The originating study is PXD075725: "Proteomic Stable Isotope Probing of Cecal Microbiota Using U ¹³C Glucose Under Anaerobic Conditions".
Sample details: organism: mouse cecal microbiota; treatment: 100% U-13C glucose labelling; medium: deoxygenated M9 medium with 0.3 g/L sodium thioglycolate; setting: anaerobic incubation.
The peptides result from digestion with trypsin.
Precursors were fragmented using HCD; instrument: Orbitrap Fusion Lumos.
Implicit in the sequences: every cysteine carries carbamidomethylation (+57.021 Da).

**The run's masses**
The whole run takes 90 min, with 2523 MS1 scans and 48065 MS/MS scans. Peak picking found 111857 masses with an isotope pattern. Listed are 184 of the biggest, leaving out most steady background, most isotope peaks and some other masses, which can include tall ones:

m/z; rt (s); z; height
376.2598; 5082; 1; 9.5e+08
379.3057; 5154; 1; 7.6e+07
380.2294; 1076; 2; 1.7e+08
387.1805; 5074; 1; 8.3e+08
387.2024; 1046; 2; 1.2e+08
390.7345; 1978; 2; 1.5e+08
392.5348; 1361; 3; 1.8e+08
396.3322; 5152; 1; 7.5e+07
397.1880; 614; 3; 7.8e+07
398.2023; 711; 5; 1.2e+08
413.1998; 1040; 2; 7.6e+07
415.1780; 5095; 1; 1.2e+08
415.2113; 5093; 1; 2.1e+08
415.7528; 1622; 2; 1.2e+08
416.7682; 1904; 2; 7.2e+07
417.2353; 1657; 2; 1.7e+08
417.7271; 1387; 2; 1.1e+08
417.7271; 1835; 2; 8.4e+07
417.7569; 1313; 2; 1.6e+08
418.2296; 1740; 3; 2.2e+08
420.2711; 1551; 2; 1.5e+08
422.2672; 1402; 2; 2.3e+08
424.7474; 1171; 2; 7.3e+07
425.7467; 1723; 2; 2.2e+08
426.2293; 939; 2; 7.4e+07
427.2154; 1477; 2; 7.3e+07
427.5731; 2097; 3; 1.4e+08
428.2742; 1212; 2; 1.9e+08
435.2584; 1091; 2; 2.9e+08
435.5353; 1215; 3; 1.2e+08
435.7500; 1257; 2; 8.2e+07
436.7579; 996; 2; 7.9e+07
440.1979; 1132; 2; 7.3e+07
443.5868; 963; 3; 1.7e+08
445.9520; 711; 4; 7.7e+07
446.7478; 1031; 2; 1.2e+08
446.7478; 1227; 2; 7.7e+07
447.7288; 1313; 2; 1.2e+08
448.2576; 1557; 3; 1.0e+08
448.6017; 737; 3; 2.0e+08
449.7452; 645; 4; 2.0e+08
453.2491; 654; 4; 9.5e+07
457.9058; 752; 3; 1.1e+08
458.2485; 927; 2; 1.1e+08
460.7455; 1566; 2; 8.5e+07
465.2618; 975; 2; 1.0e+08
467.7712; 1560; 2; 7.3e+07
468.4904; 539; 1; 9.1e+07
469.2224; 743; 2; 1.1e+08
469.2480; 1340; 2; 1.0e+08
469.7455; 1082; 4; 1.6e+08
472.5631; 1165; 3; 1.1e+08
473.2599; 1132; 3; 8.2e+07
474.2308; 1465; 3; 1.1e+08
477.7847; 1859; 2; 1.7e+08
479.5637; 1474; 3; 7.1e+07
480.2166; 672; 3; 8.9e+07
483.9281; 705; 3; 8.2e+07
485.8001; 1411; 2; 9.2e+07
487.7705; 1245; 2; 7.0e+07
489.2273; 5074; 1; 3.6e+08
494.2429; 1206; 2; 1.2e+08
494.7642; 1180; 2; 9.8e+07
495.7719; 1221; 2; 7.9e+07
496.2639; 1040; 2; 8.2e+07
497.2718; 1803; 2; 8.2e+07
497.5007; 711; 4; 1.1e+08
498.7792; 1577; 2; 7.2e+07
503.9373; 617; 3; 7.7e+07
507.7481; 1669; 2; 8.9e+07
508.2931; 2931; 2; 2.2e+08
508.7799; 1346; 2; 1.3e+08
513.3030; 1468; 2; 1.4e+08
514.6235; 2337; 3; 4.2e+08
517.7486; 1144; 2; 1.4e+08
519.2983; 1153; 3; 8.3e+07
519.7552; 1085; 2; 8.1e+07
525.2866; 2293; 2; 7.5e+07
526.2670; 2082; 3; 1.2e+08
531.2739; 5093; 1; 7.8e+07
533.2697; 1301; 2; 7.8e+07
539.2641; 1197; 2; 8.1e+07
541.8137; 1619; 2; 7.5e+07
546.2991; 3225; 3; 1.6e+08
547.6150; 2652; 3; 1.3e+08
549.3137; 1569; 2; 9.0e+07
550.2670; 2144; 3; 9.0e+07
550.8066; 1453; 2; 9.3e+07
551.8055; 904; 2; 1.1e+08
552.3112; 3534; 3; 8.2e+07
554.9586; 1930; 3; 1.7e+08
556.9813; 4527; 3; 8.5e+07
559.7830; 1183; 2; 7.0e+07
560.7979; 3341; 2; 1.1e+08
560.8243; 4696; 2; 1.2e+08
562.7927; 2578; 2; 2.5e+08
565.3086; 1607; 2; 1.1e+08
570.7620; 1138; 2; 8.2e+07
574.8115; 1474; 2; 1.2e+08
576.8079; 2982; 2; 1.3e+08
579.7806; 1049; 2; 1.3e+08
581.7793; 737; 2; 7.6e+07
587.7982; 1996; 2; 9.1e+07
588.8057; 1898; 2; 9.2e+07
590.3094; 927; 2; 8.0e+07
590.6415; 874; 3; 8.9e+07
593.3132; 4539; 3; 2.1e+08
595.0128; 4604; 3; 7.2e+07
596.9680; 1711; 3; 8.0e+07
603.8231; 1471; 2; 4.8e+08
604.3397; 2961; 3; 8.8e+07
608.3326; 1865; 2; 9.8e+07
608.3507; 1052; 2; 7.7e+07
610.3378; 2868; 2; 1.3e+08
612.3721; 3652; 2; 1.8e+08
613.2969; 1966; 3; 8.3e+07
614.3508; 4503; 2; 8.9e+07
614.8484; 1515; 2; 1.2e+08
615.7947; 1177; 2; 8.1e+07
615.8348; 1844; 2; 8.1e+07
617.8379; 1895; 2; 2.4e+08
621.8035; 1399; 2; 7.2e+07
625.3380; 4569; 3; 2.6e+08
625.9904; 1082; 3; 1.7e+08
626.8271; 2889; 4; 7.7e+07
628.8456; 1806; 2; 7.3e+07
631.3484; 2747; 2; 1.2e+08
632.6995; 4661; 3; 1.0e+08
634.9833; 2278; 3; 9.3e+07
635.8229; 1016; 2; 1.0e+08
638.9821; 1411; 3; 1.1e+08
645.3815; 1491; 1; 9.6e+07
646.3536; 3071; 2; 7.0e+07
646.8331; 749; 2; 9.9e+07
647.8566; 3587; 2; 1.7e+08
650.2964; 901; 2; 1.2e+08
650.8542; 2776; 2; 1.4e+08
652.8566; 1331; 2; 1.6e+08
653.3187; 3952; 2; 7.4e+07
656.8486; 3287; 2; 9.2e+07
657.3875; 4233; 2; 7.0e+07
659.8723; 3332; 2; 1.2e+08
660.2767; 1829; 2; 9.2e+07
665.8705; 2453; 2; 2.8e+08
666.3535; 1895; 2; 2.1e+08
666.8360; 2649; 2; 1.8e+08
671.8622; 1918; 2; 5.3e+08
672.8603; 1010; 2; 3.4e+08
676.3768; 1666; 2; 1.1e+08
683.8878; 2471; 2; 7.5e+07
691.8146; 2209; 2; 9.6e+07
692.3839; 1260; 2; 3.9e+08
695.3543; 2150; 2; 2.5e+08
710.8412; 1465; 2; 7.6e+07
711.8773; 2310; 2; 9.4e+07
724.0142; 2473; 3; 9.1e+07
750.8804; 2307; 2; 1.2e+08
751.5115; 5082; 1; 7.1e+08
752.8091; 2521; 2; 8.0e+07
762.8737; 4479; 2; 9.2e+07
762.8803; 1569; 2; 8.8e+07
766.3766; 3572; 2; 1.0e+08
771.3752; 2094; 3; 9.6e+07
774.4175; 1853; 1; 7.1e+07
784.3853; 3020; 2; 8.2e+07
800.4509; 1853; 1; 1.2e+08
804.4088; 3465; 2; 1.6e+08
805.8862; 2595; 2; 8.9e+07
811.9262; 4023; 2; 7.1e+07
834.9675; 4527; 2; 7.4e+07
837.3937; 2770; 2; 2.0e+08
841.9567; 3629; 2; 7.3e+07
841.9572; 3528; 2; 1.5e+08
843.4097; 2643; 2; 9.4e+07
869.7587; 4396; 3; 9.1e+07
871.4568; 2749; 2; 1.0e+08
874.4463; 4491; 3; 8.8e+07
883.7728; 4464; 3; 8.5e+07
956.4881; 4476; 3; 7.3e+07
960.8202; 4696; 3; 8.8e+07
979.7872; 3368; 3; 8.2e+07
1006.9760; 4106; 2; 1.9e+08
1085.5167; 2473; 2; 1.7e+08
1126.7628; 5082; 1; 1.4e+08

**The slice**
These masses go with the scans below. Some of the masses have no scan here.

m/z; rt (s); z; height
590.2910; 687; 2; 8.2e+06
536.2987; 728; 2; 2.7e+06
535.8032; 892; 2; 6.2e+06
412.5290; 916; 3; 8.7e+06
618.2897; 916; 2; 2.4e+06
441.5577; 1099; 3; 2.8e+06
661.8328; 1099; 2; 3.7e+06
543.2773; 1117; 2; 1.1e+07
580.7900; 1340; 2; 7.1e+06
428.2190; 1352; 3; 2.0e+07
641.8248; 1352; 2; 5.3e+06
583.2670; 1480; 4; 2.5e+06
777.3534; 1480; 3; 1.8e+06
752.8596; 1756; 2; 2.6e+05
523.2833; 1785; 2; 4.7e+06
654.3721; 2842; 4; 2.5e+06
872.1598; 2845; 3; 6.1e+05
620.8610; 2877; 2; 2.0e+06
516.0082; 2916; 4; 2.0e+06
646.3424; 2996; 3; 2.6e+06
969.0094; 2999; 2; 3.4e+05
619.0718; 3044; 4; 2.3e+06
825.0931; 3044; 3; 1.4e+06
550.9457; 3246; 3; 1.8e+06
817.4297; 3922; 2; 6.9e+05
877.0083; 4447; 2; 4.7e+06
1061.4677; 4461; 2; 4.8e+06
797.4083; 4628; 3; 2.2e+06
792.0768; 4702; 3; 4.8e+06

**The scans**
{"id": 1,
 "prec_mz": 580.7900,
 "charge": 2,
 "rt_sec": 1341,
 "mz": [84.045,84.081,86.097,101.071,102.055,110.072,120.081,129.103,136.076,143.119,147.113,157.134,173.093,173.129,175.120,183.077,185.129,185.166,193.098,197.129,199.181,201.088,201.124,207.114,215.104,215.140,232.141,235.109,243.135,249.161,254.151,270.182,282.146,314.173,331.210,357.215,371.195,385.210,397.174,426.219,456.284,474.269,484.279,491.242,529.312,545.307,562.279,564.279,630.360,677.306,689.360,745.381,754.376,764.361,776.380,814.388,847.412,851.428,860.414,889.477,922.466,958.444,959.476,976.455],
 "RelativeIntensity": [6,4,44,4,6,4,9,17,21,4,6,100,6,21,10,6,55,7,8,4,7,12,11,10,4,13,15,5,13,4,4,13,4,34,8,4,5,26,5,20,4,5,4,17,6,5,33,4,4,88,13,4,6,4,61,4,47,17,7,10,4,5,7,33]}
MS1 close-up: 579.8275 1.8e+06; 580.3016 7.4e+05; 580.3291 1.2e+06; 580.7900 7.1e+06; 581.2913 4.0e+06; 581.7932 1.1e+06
Assigned peaks: y1 at 175.12 | y2 at 232.14 | y3 at 331.21 | y4 at 491.24 | y5 at 562.28 | y6 at 677.31 | y7 at 776.38 | y8 at 847.41 | y9 at 976.46 | b2 at 185.13 | b3 at 314.17 | b4 at 385.21 | b5 at 484.28 | y9-H2O at 958.44 | a2 at 157.13 | a4 at 357.22 | a5 at 456.28 | int. EA-CO at 173.09 | int. EA-H2O at 183.08 | int. EA at 201.09 | int. VD at 215.10 | int. LE-CO at 215.14 | int. LE at 243.14 | imm. E-H2O at 84.05 | imm. L/I at 86.10 | imm. E at 102.06
Proposed peptide: ALEAVDACVGR
Posterior probability: 99%
Alternatives: none close
Probably co-isolated: GVILSGSPSSVR/2 at m/z 579.83, with b3 at 270.18 | y5 at 545.31 | y7 at 689.36 | y9 at 889.48

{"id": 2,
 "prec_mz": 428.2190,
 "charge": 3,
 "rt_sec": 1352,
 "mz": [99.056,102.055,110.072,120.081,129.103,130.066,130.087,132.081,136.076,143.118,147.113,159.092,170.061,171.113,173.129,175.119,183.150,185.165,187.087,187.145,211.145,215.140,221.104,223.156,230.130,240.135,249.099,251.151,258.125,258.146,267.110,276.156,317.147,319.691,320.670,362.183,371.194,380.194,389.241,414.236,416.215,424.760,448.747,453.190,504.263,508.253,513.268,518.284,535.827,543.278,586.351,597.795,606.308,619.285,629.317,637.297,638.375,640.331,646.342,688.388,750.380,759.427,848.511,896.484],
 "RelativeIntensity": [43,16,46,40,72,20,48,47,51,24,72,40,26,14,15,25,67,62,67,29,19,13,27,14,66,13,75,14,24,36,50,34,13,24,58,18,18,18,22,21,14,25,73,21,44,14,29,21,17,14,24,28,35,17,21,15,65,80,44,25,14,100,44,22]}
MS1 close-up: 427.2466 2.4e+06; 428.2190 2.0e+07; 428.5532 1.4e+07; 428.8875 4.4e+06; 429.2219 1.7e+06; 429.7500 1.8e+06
Assigned peaks: y1 at 147.11 | y2 at 276.16 | y3 at 389.24 | y4 at 518.28 | y5 at 646.34 | y6 at 759.43 | y7 at 896.48 | y7²⁺ at 448.75 | y8²⁺ at 513.27 | y9²⁺ at 606.31 | b2 at 258.13 | y1-H2O at 129.10 | y1-NH3 at 130.09 | y2-H2O at 258.15 | y5-NH3 at 629.32 | y8-H2O²⁺ at 504.26 | y9-NH3²⁺ at 597.80 | a2 at 230.13 | int. EHI-H2O at 362.18 | int. IQE at 371.19 | int. EHI at 380.19 | int. WEH at 453.19 | int. EHIQ at 508.25 | imm. E at 102.06 | imm. H at 110.07 | imm. W at 159.09
Proposed peptide: AWEHIQEIEK
Posterior probability: 99%
Alternatives: none close

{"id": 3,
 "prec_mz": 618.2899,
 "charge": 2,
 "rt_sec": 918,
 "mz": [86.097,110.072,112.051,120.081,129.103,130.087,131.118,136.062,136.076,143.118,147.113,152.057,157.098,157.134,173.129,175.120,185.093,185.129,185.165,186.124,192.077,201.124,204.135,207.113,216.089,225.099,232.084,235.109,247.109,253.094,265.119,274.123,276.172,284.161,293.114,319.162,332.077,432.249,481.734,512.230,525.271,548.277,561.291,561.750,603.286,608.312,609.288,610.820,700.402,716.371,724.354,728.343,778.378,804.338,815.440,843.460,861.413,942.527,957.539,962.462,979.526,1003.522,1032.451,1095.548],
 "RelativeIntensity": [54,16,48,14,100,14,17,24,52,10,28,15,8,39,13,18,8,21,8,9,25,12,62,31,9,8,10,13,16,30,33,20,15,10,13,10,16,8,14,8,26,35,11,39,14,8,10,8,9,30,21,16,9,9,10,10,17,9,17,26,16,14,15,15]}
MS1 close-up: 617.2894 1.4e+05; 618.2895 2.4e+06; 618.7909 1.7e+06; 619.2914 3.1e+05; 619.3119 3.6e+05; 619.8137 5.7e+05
Assigned peaks: y1 at 147.11 | y2 at 204.14 | y3 at 319.16 | y4 at 432.25 | y5 at 561.29 | y6 at 724.35 | y7 at 861.41 | y8 at 962.46 | y8²⁺ at 481.73 | y9²⁺ at 561.75 | b2 at 274.12 | b4 at 512.23 | b6 at 804.34 | b8 at 1032.45 | y1-H2O at 129.10 | y1-NH3 at 130.09 | y2-H2O at 186.12 | precursor-H2O²⁺ at 609.29 | imm. L/I at 86.10 | imm. H at 110.07 | imm. Y at 136.08
Proposed peptide: ICTHYELDGK
Posterior probability: 99%
Alternatives: none close

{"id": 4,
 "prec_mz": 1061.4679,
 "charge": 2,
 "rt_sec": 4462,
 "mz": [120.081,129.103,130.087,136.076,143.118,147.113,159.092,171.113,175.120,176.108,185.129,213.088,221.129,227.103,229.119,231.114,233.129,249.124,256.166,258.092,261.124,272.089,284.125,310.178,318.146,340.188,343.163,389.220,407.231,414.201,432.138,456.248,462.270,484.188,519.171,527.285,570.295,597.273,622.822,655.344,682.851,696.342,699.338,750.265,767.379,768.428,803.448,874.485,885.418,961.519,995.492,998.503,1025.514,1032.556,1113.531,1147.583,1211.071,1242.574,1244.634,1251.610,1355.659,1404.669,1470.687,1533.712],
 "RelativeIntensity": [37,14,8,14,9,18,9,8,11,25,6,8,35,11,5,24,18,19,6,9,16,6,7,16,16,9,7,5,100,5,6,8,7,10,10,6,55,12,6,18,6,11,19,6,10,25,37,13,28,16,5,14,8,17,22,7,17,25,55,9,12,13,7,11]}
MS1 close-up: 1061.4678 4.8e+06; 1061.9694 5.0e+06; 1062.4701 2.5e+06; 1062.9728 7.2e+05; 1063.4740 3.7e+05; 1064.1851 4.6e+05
Assigned peaks: y1 at 147.11 | y2 at 310.18 | y3 at 407.23 | y4 at 570.30 | y5 at 699.34 | y6 at 885.42 | y7 at 998.50 | y8 at 1113.53 | y9 at 1242.57 | y10 at 1355.66 | y11 at 1470.69 | b2 at 249.12 | y1-H2O at 129.10 | y1-NH3 at 130.09 | y3-H2O at 389.22 | b2-H2O at 231.11 | b3-H2O at 318.15 | b7-NH3 at 750.27 | a2 at 221.13 | int. DL at 229.12 | int. YP-CO at 233.13 | int. YP at 261.12 | int. NDL at 343.16 | int. SDND at 432.14 | imm. F at 120.08 | imm. Y at 136.08 | imm. W at 159.09
Proposed peptide: FTSSDNDLEDLWEYPYK
Posterior probability: 99%
Alternatives: none close

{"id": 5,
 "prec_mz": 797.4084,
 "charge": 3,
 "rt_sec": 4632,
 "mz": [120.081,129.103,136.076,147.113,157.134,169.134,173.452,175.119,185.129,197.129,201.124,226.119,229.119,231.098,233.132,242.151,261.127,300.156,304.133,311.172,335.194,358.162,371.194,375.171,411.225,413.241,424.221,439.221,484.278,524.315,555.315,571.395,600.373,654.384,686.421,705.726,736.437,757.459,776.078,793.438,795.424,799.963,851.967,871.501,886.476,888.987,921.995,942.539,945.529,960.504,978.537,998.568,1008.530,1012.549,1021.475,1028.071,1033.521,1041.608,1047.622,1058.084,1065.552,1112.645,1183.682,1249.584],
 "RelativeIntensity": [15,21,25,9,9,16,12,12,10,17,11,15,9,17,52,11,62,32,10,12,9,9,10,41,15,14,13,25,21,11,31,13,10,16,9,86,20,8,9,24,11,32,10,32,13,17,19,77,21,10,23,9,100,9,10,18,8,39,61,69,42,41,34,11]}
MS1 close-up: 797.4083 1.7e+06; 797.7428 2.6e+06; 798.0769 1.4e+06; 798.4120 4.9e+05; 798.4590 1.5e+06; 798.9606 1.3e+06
Assigned peaks: y1 at 147.11 | y3 at 335.19 | y9 at 1033.52 | y14²⁺ at 795.42 | y15²⁺ at 851.97 | y18²⁺ at 1008.53 | y19²⁺ at 1065.55 | b2 at 261.13 | b3 at 375.17 | y1-H2O at 129.10 | b2-CH4SO at 197.13 | b3-CH4SO at 311.17 | a2 at 233.13 | precursor-CH4SO³⁺ at 776.08 | int. ELD at 358.16 | int. QEL at 371.19
Proposed peptide: M[Oxidation]LNPSEISDILKQELDNVTSK
Posterior probability: 90%
Alternatives: none close

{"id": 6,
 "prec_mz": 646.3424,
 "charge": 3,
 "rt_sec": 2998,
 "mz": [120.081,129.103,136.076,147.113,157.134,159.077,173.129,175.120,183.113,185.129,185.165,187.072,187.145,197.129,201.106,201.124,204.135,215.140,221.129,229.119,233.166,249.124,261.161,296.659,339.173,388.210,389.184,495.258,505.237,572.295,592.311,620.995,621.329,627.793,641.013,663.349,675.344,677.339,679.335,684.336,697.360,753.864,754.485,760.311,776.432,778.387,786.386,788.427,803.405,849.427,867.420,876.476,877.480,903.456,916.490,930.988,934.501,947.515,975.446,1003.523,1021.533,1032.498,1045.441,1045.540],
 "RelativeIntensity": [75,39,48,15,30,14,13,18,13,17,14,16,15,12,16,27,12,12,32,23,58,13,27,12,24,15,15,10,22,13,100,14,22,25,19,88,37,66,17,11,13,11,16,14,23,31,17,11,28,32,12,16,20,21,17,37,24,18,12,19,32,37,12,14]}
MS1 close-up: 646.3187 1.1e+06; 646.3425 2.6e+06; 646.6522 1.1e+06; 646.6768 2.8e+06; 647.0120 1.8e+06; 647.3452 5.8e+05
Assigned peaks: y1 at 147.11 | y2 at 204.14 | y4 at 495.26 | y5 at 592.31 | y5²⁺ at 296.66 | y6 at 663.35 | y7 at 776.43 | y8 at 877.48 | y9 at 934.50 | y10 at 1021.53 | b7 at 803.41 | b8 at 916.49 | b9 at 1003.52 | y1-H2O at 129.10 | b7-NH3 at 786.39 | b11-H2O²⁺ at 572.30 | int. PYQ at 389.18 | imm. F at 120.08 | imm. Y at 136.08
Proposed peptide: QDKINGFLSGTIAPYQGK
Posterior probability: 99%
Alternatives: none close

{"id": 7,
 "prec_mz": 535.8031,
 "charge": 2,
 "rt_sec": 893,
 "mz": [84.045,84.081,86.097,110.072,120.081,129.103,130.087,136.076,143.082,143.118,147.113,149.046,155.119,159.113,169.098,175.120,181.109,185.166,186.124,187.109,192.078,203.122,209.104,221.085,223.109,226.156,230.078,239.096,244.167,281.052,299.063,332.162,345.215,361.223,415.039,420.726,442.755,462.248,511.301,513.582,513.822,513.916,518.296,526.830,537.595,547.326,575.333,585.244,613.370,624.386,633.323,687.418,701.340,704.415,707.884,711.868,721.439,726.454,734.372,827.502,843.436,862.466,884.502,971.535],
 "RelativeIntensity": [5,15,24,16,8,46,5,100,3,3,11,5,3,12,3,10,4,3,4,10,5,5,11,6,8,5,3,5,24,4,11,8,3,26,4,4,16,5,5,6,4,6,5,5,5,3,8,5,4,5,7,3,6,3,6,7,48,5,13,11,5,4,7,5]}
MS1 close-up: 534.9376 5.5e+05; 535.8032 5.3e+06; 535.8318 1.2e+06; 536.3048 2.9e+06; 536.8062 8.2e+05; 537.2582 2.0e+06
Assigned peaks: y1 at 147.11 | y4 at 511.30 | y5 at 624.39 | y6 at 721.44 | y6²⁺ at 361.22 | y7 at 884.50 | y7²⁺ at 442.76 | y8 at 971.54 | b2 at 187.11 | y1-H2O at 129.10 | y1-NH3 at 130.09 | y6-NH3 at 704.42 | b2-H2O at 169.10 | b3-H2O at 332.16 | a2 at 159.11 | int. PINH at 462.25 | int. PINHI at 575.33 | imm. K-NH3 at 84.08 | imm. L/I at 86.10 | imm. H at 110.07 | imm. Y at 136.08
Proposed peptide: VSYPINHIK
Posterior probability: 99%
Alternatives: none close
Probably co-isolated: RTEIIITPK/2 at m/z 535.83, with y2 at 244.17 | y3 at 345.22 | b5 at 613.37 | b6 at 726.45 | b7 at 827.50

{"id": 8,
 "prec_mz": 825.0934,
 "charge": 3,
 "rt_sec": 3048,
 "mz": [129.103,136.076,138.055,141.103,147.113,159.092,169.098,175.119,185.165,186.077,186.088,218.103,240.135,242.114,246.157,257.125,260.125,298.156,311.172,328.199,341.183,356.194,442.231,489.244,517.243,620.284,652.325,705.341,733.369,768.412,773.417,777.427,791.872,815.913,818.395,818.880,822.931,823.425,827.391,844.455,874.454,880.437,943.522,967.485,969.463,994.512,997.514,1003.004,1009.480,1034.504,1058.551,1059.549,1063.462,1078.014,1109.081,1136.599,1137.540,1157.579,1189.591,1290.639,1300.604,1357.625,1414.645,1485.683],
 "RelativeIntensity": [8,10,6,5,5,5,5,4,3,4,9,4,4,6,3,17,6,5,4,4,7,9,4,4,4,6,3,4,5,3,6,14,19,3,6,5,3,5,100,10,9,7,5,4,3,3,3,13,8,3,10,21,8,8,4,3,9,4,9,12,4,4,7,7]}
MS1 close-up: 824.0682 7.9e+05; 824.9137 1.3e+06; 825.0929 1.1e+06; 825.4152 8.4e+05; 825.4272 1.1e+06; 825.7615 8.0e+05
Assigned peaks: y1 at 175.12 | y4²⁺ at 298.16 | y5 at 652.33 | y8 at 994.51 | y9 at 1157.58 | y12²⁺ at 768.41 | y14²⁺ at 874.45 | y16²⁺ at 967.49 | y17²⁺ at 1003.00 | y18²⁺ at 1059.55 | y19²⁺ at 1109.08 | b2 at 186.09 | b3 at 257.13 | b4 at 356.19 | b9 at 823.43 | y8-NH3²⁺ at 489.24 | a4 at 328.20 | imm. Y at 136.08
Proposed peptide: ANAVIAADPDHKIYLTQGFICR
Posterior probability: 99%
Alternatives: none close

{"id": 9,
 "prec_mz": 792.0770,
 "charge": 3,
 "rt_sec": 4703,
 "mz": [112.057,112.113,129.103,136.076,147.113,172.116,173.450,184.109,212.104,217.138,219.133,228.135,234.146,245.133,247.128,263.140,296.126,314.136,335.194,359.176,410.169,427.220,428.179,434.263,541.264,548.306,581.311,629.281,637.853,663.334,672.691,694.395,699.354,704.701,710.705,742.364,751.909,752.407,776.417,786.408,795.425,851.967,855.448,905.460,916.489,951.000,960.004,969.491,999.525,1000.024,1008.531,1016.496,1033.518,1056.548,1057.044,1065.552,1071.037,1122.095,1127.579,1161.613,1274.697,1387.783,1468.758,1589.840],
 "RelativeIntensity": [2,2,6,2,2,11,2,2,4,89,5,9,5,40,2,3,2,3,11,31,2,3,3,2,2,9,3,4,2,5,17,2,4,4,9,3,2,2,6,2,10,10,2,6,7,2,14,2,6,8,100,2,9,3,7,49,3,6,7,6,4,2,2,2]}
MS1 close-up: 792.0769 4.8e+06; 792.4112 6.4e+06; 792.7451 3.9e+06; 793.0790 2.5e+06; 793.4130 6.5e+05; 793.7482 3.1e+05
Against scan 5, this peptide measures about 15.99 Da lighter. Recurring here: that scan's y1, y3, y9, y14²⁺, y15²⁺, y18²⁺ and y19²⁺. Shifted by that mass: scan 5's b2 to 245.13, b3 to 359.18.
Assigned peaks: y1 at 147.11 | y2 at 234.15 | y3 at 335.19 | y4 at 434.26 | y5 at 548.31 | y6 at 663.33 | y7 at 776.42 | y8 at 905.46 | y9 at 1033.52 | y10 at 1161.61 | y10²⁺ at 581.31 | y11 at 1274.70 | y11²⁺ at 637.85 | y12 at 1387.78 | y12²⁺ at 694.40 | y13²⁺ at 751.91 | y14 at 1589.84 | y14²⁺ at 795.43 | y15²⁺ at 851.97 | y16²⁺ at 916.49 | y17²⁺ at 960.00 | y18²⁺ at 1008.53 | y18³⁺ at 672.69 | y19²⁺ at 1065.55 | y19³⁺ at 710.71 | y20²⁺ at 1122.10 | b2 at 245.13 | b3 at 359.18 | b19²⁺ at 1071.04 | y1-H2O at 129.10 | y9-NH3 at 1016.50 | y17-H2O²⁺ at 951.00 | y18-H2O²⁺ at 999.53 | y18-NH3²⁺ at 1000.02 | y19-H2O²⁺ at 1056.55 | y19-NH3²⁺ at 1057.04 | a2 at 217.14 | precursor-NH3³⁺ at 786.41 | int. NP-CO at 184.11 | int. NP at 212.10 | int. LN at 228.14 | int. PSE-H2O at 296.13 | int. PSE at 314.14 | int. PSEI at 427.22 | int. NPSE at 428.18 | int. PSEISD at 629.28 | y13²⁺ iso1 at 752.41
Proposed peptide: MLNPSEISDILKQELDNVTSK
Posterior probability: 99%
Alternatives: none close

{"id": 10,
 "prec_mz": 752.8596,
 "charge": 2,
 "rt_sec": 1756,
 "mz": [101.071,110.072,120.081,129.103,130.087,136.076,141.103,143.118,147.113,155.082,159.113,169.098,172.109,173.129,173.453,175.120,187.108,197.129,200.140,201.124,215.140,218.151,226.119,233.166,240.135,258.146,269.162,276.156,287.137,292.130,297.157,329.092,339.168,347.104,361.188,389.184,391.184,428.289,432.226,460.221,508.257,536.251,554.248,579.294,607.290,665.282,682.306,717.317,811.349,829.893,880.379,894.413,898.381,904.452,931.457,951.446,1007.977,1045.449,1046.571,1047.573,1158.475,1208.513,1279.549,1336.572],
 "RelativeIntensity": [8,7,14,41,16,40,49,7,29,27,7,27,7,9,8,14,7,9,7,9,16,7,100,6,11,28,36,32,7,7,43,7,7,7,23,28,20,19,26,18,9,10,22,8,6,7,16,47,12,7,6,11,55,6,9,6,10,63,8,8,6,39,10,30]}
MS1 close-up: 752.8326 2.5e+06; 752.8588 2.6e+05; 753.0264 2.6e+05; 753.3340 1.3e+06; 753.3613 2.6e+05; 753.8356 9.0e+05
Assigned peaks: y1 at 147.11 | y2 at 218.15 | y4 at 428.29 | y9 at 931.46 | b2 at 187.11 | b3 at 258.15 | y1-H2O at 129.10 | y1-NH3 at 130.09 | y2-H2O at 200.14 | y2-NH3 at 201.12 | b2-H2O at 169.10 | b3-H2O at 240.14 | b4-H2O at 297.16 | a2 at 159.11 | imm. Q at 101.07
Proposed peptide: VSAGMQDAEGMPIAK
Posterior probability: 90%
Alternatives: none close
Probably co-isolated: APGAYFSEQYDEK/2 at m/z 752.83, with b3 at 226.12 | y2 at 276.16 | y3 at 391.18 | b5 at 460.22 | y4 at 554.25 | b6 at 607.29 | y5 at 682.31 | y6 at 811.35 | y7 at 898.38 | y8 at 1045.45 | y9 at 1208.51 | y10 at 1279.55 | y11 at 1336.57

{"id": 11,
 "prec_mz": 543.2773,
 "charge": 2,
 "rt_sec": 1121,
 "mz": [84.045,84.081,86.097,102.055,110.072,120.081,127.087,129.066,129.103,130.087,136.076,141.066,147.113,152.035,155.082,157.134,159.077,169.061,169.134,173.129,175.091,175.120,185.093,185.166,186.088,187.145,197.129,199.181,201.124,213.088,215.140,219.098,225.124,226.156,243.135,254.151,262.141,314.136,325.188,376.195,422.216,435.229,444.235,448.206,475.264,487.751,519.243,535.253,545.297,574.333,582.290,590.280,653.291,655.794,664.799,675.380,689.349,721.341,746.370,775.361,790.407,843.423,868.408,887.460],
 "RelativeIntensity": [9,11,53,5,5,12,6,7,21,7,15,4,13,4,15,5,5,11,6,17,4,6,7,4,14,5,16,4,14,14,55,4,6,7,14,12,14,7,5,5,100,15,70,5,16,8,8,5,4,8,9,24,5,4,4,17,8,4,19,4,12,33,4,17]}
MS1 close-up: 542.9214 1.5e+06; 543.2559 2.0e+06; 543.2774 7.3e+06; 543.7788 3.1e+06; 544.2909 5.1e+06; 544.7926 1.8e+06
Assigned peaks: y1 at 147.11 | y2 at 262.14 | y4 at 448.21 | y5 at 519.24 | y6 at 590.28 | y7 at 689.35 | y8 at 746.37 | y9 at 843.42 | y9²⁺ at 422.22 | b2 at 243.14 | y1-H2O at 129.10 | y1-NH3 at 130.09 | b2-H2O at 225.12 | a1 at 102.06 | a2 at 215.14 | int. PG-CO at 127.09 | int. PG at 155.08 | int. PGV at 254.15 | int. PGVA at 325.19 | imm. E-H2O at 84.05 | imm. K-NH3 at 84.08 | imm. L/I at 86.10
Proposed peptide: ELPGVAAAN[Deamidated]DK
Posterior probability: 98%
Alternatives: none close

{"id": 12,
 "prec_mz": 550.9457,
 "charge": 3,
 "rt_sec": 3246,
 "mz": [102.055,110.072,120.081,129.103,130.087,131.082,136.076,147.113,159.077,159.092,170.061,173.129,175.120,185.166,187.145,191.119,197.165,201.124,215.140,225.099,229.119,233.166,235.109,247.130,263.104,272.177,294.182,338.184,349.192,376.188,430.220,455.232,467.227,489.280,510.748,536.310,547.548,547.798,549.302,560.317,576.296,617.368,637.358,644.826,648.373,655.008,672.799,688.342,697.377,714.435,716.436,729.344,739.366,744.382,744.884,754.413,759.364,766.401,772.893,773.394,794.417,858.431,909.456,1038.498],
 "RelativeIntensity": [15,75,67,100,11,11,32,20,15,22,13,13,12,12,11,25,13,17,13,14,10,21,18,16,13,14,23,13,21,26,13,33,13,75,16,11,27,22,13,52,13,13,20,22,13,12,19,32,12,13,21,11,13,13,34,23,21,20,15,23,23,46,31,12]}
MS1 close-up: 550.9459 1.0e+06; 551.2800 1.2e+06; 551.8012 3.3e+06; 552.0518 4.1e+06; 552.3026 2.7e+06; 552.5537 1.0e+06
Assigned peaks: y1 at 147.11 | y2 at 294.18 | y4 at 536.31 | y5 at 637.36 | y6 at 766.40 | y1-H2O at 129.10 | y1-NH3 at 130.09 | b7-H2O at 739.37 | a1 at 102.06 | imm. F at 120.08
Proposed peptide: EDALKEAQETLEFK
Posterior probability: 90%
Alternatives: none close

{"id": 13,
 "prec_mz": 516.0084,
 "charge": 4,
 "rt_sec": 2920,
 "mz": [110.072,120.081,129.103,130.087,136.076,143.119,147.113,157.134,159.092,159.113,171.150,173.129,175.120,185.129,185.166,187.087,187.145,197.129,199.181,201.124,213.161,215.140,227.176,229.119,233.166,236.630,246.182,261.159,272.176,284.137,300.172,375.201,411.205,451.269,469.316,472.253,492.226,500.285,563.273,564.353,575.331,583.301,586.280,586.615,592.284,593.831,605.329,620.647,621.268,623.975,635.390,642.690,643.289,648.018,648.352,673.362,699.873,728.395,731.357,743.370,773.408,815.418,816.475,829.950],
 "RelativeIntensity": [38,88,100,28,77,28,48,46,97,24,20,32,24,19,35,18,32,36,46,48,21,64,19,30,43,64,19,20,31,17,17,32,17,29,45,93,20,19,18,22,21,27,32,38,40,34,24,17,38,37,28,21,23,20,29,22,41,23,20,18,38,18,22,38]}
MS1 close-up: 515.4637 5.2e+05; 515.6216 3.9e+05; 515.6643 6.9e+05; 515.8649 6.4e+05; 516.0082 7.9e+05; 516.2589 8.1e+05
Assigned peaks: y1 at 147.11 | y4 at 469.32 | y1-H2O at 129.10 | y1-NH3 at 130.09 | b3-H2O at 411.21 | a2 at 215.14 | imm. F at 120.08 | imm. W at 159.09
Proposed peptide: ELWIEREDFMENPPKK
Posterior probability: 60%
Alternatives: none close

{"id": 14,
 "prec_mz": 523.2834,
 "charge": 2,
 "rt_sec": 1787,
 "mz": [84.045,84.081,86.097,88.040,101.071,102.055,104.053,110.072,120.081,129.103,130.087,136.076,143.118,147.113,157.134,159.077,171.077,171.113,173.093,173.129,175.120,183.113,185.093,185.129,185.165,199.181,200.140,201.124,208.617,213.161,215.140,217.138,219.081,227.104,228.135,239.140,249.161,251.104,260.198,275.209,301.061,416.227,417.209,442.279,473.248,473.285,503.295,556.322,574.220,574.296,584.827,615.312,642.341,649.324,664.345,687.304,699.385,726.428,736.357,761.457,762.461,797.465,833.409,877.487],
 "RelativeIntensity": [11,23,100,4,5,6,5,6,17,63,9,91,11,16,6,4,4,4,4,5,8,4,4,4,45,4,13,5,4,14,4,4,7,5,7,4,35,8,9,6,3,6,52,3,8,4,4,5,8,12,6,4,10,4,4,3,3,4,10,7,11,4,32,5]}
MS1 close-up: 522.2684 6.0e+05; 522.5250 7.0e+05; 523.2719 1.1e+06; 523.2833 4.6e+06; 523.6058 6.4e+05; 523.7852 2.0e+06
Assigned peaks: y1 at 147.11 | y2 at 260.20 | y5 at 649.32 | y6 at 736.36 | y7 at 833.41 | y7²⁺ at 417.21 | b2 at 213.16 | y1-H2O at 129.10 | y1-NH3 at 130.09 | a2 at 185.17 | int. PSEME at 574.22 | int. PSEMEI at 687.30 | imm. E-H2O at 84.05 | imm. K-NH3 at 84.08 | imm. L/I at 86.10 | imm. E at 102.06 | imm. M at 104.05
Proposed peptide: VLPSEMEIK
Posterior probability: 99%
Alternatives: none close

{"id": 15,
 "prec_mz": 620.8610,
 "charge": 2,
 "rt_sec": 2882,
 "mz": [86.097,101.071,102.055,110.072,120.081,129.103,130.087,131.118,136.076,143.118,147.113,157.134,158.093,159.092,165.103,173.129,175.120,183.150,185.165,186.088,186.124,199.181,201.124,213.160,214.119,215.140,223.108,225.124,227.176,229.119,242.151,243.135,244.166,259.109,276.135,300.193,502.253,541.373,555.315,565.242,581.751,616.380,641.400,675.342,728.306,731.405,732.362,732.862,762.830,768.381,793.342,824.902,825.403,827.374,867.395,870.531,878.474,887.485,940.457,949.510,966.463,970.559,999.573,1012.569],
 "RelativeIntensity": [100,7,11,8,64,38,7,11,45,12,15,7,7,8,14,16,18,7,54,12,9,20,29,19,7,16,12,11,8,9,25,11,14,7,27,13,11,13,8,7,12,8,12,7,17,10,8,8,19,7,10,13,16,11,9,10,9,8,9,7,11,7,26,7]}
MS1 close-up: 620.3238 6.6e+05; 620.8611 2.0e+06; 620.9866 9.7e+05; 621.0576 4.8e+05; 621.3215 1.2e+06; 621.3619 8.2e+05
Assigned peaks: y1 at 147.11 | y5 at 541.37 | y8 at 870.53 | y9 at 999.57 | b2 at 242.15 | y1-H2O at 129.10 | y1-NH3 at 130.09 | y10-H2O²⁺ at 555.32 | b2-NH3 at 225.12 | imm. L/I at 86.10 | imm. Q at 101.07 | imm. E at 102.06
Proposed peptide: IQETDLPIALK
Posterior probability: 90%
Alternatives: none close

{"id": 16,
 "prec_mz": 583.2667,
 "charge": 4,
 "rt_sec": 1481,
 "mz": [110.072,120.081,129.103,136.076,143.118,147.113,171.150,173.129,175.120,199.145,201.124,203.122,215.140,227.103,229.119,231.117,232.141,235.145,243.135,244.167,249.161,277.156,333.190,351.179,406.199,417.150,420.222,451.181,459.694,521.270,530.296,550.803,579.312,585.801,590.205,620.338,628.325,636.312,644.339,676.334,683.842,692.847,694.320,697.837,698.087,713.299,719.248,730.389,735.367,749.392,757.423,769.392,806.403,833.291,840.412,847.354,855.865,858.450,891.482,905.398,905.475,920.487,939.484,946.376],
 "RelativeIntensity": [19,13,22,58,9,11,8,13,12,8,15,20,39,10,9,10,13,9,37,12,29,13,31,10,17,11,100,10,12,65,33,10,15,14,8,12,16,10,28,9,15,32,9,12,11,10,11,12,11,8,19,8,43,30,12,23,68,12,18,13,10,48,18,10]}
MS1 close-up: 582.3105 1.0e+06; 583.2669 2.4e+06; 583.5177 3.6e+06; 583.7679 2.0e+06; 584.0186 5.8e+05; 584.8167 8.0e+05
Assigned peaks: y1 at 175.12 | y2 at 232.14 | y3 at 333.19 | y4 at 420.22 | y5 at 521.27 | y6 at 620.34 | y7 at 735.37 | y8 at 806.40 | y9 at 905.48 | y12²⁺ at 628.33 | y13²⁺ at 692.85 | y14²⁺ at 749.39 | b4 at 590.21 | b5 at 719.25 | b6 at 833.29 | b6²⁺ at 417.15 | b7 at 946.38 | b11²⁺ at 713.30 | b14²⁺ at 855.87 | b15²⁺ at 905.40 | y13-H2O²⁺ at 683.84 | b14-NH3²⁺ at 847.35 | int. VT-CO at 173.13 | int. VT at 201.12 | int. LE-CO at 215.14 | int. EV at 229.12 | int. LE at 243.14 | int. VNH at 351.18 | imm. H at 110.07 | imm. Y at 136.08
Proposed peptide: YCHEENLEVNHVADVTSTGR
Posterior probability: 99%
Alternatives: none close

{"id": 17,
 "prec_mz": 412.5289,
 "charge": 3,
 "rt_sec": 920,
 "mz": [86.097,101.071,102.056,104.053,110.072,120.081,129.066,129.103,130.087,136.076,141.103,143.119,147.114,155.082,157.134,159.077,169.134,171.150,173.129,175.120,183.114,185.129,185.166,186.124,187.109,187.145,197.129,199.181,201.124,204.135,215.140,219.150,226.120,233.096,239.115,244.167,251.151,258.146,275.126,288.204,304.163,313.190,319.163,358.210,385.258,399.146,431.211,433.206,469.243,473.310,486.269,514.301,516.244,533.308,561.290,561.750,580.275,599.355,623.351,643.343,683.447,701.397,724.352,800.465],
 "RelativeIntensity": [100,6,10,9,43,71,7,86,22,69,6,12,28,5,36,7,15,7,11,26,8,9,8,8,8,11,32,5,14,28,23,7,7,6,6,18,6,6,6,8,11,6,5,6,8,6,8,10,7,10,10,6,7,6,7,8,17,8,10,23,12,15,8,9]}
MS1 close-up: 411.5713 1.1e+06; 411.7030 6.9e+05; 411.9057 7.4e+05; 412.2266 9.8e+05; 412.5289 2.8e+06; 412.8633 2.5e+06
Same neutral mass as scan 3, at another charge and at about the same time. Recurring here: that scan's y1, y2, y3, y5, y6 and y9²⁺.
Assigned peaks: y1 at 147.11 | y2 at 204.14 | y3 at 319.16 | y5 at 561.29 | y6 at 724.35 | y7²⁺ at 431.21 | y9²⁺ at 561.75 | y1-H2O at 129.10 | y1-NH3 at 130.09 | y2-H2O at 186.12 | y2-NH3 at 187.11 | int. CTH at 399.15 | imm. L/I at 86.10 | imm. E at 102.06 | imm. H at 110.07 | imm. Y at 136.08
Proposed peptide: ICTHYELDGK
Posterior probability: 98%
Alternatives: none close

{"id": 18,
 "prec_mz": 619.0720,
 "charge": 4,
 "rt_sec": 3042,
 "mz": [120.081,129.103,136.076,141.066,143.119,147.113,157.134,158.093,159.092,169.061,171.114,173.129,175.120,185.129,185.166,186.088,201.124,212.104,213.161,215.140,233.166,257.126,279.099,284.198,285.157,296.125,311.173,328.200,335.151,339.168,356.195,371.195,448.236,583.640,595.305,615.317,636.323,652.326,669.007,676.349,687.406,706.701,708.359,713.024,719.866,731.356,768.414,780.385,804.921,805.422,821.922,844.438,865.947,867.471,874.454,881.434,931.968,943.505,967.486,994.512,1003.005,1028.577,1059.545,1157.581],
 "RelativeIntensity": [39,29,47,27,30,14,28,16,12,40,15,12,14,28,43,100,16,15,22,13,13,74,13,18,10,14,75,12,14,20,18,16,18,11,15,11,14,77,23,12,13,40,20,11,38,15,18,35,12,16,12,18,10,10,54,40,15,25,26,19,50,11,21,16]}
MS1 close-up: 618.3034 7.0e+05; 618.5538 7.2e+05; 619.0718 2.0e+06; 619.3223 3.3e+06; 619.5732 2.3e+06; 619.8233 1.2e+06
Same neutral mass as scan 8, at another charge and at about the same time. The peaks in common include scan 8's y5, y8, y9, y12²⁺, y14²⁺, y16²⁺, y17²⁺ and y18²⁺.
Assigned peaks: y1 at 175.12 | y2 at 335.15 | y3 at 448.24 | y4 at 595.31 | y5 at 652.33 | y6 at 780.39 | y7 at 881.43 | y8 at 994.51 | y9 at 1157.58 | y12²⁺ at 768.41 | y14²⁺ at 874.45 | y15²⁺ at 931.97 | y16²⁺ at 967.49 | y17²⁺ at 1003.01 | y17³⁺ at 669.01 | y18²⁺ at 1059.55 | y18³⁺ at 706.70 | b2 at 186.09 | b3 at 257.13 | b4 at 356.20 | y14-NH3²⁺ at 865.95 | b2-NH3 at 169.06 | b4-NH3 at 339.17 | b9-H2O at 805.42 | a2 at 158.09 | a4 at 328.20 | int. AV-CO at 143.12 | int. IA-CO at 157.13 | int. AV at 171.11 | int. IA at 185.13 | int. VI-CO at 185.17 | int. VI at 213.16 | int. LT at 215.14 | int. AVI at 284.20 | int. NAV at 285.16 | int. IAAD at 371.20 | imm. F at 120.08 | imm. Y at 136.08
Proposed peptide: ANAVIAADPDHKIYLTQGFICR
Posterior probability: 99%
Alternatives: none close

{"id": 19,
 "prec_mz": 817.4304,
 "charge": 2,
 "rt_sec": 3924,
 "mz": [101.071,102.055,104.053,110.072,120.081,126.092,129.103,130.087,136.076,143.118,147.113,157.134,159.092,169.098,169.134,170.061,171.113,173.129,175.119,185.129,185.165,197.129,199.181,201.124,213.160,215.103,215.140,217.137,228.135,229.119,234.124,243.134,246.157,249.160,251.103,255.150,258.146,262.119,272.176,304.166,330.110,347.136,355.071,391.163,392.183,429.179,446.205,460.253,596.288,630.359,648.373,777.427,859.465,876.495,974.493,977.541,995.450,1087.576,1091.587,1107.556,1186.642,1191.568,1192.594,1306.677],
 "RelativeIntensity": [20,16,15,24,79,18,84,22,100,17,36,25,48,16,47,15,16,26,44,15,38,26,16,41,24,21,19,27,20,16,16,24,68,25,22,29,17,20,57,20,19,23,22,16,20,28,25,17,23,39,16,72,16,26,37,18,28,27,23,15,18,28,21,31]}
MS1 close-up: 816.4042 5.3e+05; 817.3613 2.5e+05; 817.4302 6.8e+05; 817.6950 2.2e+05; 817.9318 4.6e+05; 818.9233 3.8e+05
Assigned peaks: y1 at 175.12 | y2 at 246.16 | y4 at 460.25 | y6 at 630.36 | y7 at 777.43 | y8 at 876.50 | y9 at 977.54 | y10 at 1091.59 | y13 at 1306.68 | b2 at 215.10 | y8-NH3 at 859.47 | int. IGG at 228.14 | int. VFG at 304.17 | imm. F at 120.08
Proposed peptide: VDIGGTNTVFGIVDAR
Posterior probability: 99%
Alternatives: none close

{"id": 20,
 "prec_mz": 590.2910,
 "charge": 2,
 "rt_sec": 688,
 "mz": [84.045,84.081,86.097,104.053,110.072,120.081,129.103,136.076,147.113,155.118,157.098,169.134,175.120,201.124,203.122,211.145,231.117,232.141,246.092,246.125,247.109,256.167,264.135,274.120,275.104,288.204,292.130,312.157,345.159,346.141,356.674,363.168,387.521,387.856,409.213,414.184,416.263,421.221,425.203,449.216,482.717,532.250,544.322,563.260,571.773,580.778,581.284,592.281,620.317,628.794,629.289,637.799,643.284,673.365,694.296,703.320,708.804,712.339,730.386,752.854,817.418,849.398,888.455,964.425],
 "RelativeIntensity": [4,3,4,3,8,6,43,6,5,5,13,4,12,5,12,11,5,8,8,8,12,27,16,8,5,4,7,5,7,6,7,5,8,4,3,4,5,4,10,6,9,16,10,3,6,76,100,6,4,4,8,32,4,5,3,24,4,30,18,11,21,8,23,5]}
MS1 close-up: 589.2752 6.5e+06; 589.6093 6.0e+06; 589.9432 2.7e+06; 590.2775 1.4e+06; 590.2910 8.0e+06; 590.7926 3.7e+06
Assigned peaks: y1 at 175.12 | y2 at 288.20 | y3 at 416.26 | y4 at 544.32 | y5 at 673.37 | y6 at 730.39 | y7 at 817.42 | y7²⁺ at 409.21 | y8 at 888.46 | b2 at 292.13 | b3 at 363.17 | b2-H2O at 274.12 | b2-NH3 at 275.10 | b3-H2O at 345.16 | b3-NH3 at 346.14 | a2 at 264.14 | precursor-H2O²⁺ at 581.28 | imm. E-H2O at 84.05 | imm. L/I at 86.10 | imm. Y at 136.08
Proposed peptide: QYASGEQQLR
Posterior probability: 99%
Alternatives: none close

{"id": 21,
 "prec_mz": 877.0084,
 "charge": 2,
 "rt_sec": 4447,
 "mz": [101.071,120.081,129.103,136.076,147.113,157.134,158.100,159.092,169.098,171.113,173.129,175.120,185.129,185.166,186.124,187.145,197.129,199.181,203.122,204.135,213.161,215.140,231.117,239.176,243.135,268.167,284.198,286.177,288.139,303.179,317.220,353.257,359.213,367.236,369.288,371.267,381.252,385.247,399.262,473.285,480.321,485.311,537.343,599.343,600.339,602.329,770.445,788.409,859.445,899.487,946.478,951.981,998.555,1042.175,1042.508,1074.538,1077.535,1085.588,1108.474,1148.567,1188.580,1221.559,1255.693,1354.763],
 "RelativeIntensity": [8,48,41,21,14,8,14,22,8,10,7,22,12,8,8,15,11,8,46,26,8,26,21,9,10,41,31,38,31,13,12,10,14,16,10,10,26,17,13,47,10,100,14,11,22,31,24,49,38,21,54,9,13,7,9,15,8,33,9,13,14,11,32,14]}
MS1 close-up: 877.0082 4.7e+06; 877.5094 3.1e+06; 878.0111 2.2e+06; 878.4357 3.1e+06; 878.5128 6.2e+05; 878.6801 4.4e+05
Assigned peaks: y1 at 147.11 | y2 at 204.14 | y3 at 317.22 | y5 at 485.31 | y6 at 600.34 | y8 at 770.45 | y9 at 899.49 | y10 at 998.56 | y11 at 1085.59 | y13 at 1255.69 | y14 at 1354.76 | b2 at 185.13 | b3 at 286.18 | b4 at 399.26 | y1-H2O at 129.10 | y2-H2O at 186.12 | b3-H2O at 268.17 | b4-H2O at 381.25 | b5-H2O at 480.32 | b6-H2O at 537.34 | a2 at 157.13 | a4 at 371.27 | int. ATIV at 385.25
Proposed peptide: LATIVGLSVEGIDPAIGK
Posterior probability: 99%
Alternatives: none close

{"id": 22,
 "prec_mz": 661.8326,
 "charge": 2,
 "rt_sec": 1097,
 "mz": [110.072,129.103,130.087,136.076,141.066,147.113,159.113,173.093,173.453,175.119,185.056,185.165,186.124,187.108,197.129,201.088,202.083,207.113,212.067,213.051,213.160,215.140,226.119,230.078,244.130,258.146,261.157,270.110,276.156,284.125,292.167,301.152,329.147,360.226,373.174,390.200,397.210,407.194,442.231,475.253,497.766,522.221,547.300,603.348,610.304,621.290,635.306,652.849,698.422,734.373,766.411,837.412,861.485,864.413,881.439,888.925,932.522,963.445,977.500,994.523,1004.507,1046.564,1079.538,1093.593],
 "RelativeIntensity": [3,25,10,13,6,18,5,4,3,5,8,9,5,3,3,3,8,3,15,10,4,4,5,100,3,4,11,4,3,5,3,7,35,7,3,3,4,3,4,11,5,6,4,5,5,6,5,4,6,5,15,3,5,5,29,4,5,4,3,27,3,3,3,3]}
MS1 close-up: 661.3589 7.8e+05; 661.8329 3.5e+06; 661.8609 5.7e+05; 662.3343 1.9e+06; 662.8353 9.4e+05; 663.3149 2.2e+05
Assigned peaks: y1 at 147.11 | y2 at 261.16 | y3 at 360.23 | y4 at 475.25 | y5 at 603.35 | y6 at 766.41 | y7 at 881.44 | y8 at 994.52 | y8²⁺ at 497.77 | y9 at 1093.59 | y9²⁺ at 547.30 | b2 at 230.08 | b3 at 329.15 | b4 at 442.23 | b8 at 963.45 | y1-H2O at 129.10 | y1-NH3 at 130.09 | y2-NH3 at 244.13 | y7-NH3 at 864.41 | y8-NH3 at 977.50 | b2-H2O at 212.07 | b2-NH3 at 213.05 | a2 at 202.08 | a3 at 301.15 | int. VI-CO at 185.17 | int. VI at 213.16 | int. YK at 292.17 | int. DYK at 407.19 | int. DYKD at 522.22 | imm. Y at 136.08
Proposed peptide: DNVIDYKDVNK
Posterior probability: 99%
Alternatives: none close
Probably co-isolated: RVEITVYANEK/2 at m/z 661.36, with y2 at 276.16 | y3 at 390.20 | b6 at 698.42 | b7 at 861.49 | b8 at 932.52 | b9 at 1046.56

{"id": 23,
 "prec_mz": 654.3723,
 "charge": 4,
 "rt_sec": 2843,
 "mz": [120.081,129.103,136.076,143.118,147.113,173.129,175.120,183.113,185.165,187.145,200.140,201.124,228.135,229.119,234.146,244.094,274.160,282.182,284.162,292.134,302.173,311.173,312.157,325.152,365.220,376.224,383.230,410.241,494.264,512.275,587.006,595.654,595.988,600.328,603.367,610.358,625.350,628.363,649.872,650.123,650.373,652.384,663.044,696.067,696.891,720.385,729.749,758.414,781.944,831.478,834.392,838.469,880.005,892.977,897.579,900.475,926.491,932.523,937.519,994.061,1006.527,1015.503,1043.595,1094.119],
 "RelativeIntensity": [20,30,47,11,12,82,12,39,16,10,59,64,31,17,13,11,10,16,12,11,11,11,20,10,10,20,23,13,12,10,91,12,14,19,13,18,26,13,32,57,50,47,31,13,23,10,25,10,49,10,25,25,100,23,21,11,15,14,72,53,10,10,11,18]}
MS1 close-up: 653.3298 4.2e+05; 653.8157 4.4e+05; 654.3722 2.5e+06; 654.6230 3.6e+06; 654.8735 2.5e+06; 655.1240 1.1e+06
Assigned peaks: y1 at 147.11 | y2 at 234.15 | y4 at 376.22 | y14²⁺ at 696.89 | y16²⁺ at 781.94 | y17²⁺ at 831.48 | y18²⁺ at 880.01 | y18³⁺ at 587.01 | y19²⁺ at 937.52 | y19³⁺ at 625.35 | y20²⁺ at 994.06 | y20³⁺ at 663.04 | y21²⁺ at 1043.60 | y21³⁺ at 696.07 | y22²⁺ at 1094.12 | y22³⁺ at 729.75 | b2 at 228.14 | b6 at 628.36 | y1-H2O at 129.10 | b3-H2O at 311.17 | b3-NH3 at 312.16 | b4-H2O at 410.24 | b5-NH3 at 512.28 | b6-H2O at 610.36 | b8-H2O at 838.47 | a2 at 200.14 | precursor-H2O⁴⁺ at 649.87 | precursor-NH3⁴⁺ at 650.12 | int. VT-CO at 173.13 | int. VT-H2O at 183.11 | int. VT at 201.12 | int. ID at 229.12 | int. TVT-H2O at 284.16 | int. TVT at 302.17 | precursor-NH3⁴⁺ iso1 at 650.37
Proposed peptide: QVTVTVIDPVGLHARPATVAVNAASK
Posterior probability: 99%
Alternatives: none close

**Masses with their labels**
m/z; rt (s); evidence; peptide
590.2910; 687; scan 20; QYASGEQQLR
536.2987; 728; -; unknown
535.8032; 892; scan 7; VSYPINHIK
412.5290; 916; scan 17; ICTHYELDGK
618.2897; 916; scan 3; ICTHYELDGK
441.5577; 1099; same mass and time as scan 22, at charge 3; DNVIDYKDVNK
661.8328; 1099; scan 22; DNVIDYKDVNK
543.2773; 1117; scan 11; ELPGVAAAN[Deamidated]DK
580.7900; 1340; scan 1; ALEAVDACVGR
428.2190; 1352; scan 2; AWEHIQEIEK
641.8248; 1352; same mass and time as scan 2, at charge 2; AWEHIQEIEK
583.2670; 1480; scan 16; YCHEENLEVNHVADVTSTGR
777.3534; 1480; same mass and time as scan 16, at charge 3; YCHEENLEVNHVADVTSTGR
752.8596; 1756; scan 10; VSAGMQDAEGMPIAK
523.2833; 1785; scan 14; VLPSEMEIK
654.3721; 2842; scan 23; QVTVTVIDPVGLHARPATVAVNAASK
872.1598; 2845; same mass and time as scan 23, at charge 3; QVTVTVIDPVGLHARPATVAVNAASK
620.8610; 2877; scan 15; IQETDLPIALK
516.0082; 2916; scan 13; ELWIEREDFMENPPKK (uncertain)
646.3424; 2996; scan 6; QDKINGFLSGTIAPYQGK
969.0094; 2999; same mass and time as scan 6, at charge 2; QDKINGFLSGTIAPYQGK
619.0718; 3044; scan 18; ANAVIAADPDHKIYLTQGFICR
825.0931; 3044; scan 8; ANAVIAADPDHKIYLTQGFICR
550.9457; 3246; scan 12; EDALKEAQETLEFK
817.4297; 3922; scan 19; VDIGGTNTVFGIVDAR
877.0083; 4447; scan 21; LATIVGLSVEGIDPAIGK
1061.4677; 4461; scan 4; FTSSDNDLEDLWEYPYK
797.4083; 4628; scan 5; M[Oxidation]LNPSEISDILKQELDNVTSK
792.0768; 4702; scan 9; MLNPSEISDILKQELDNVTSK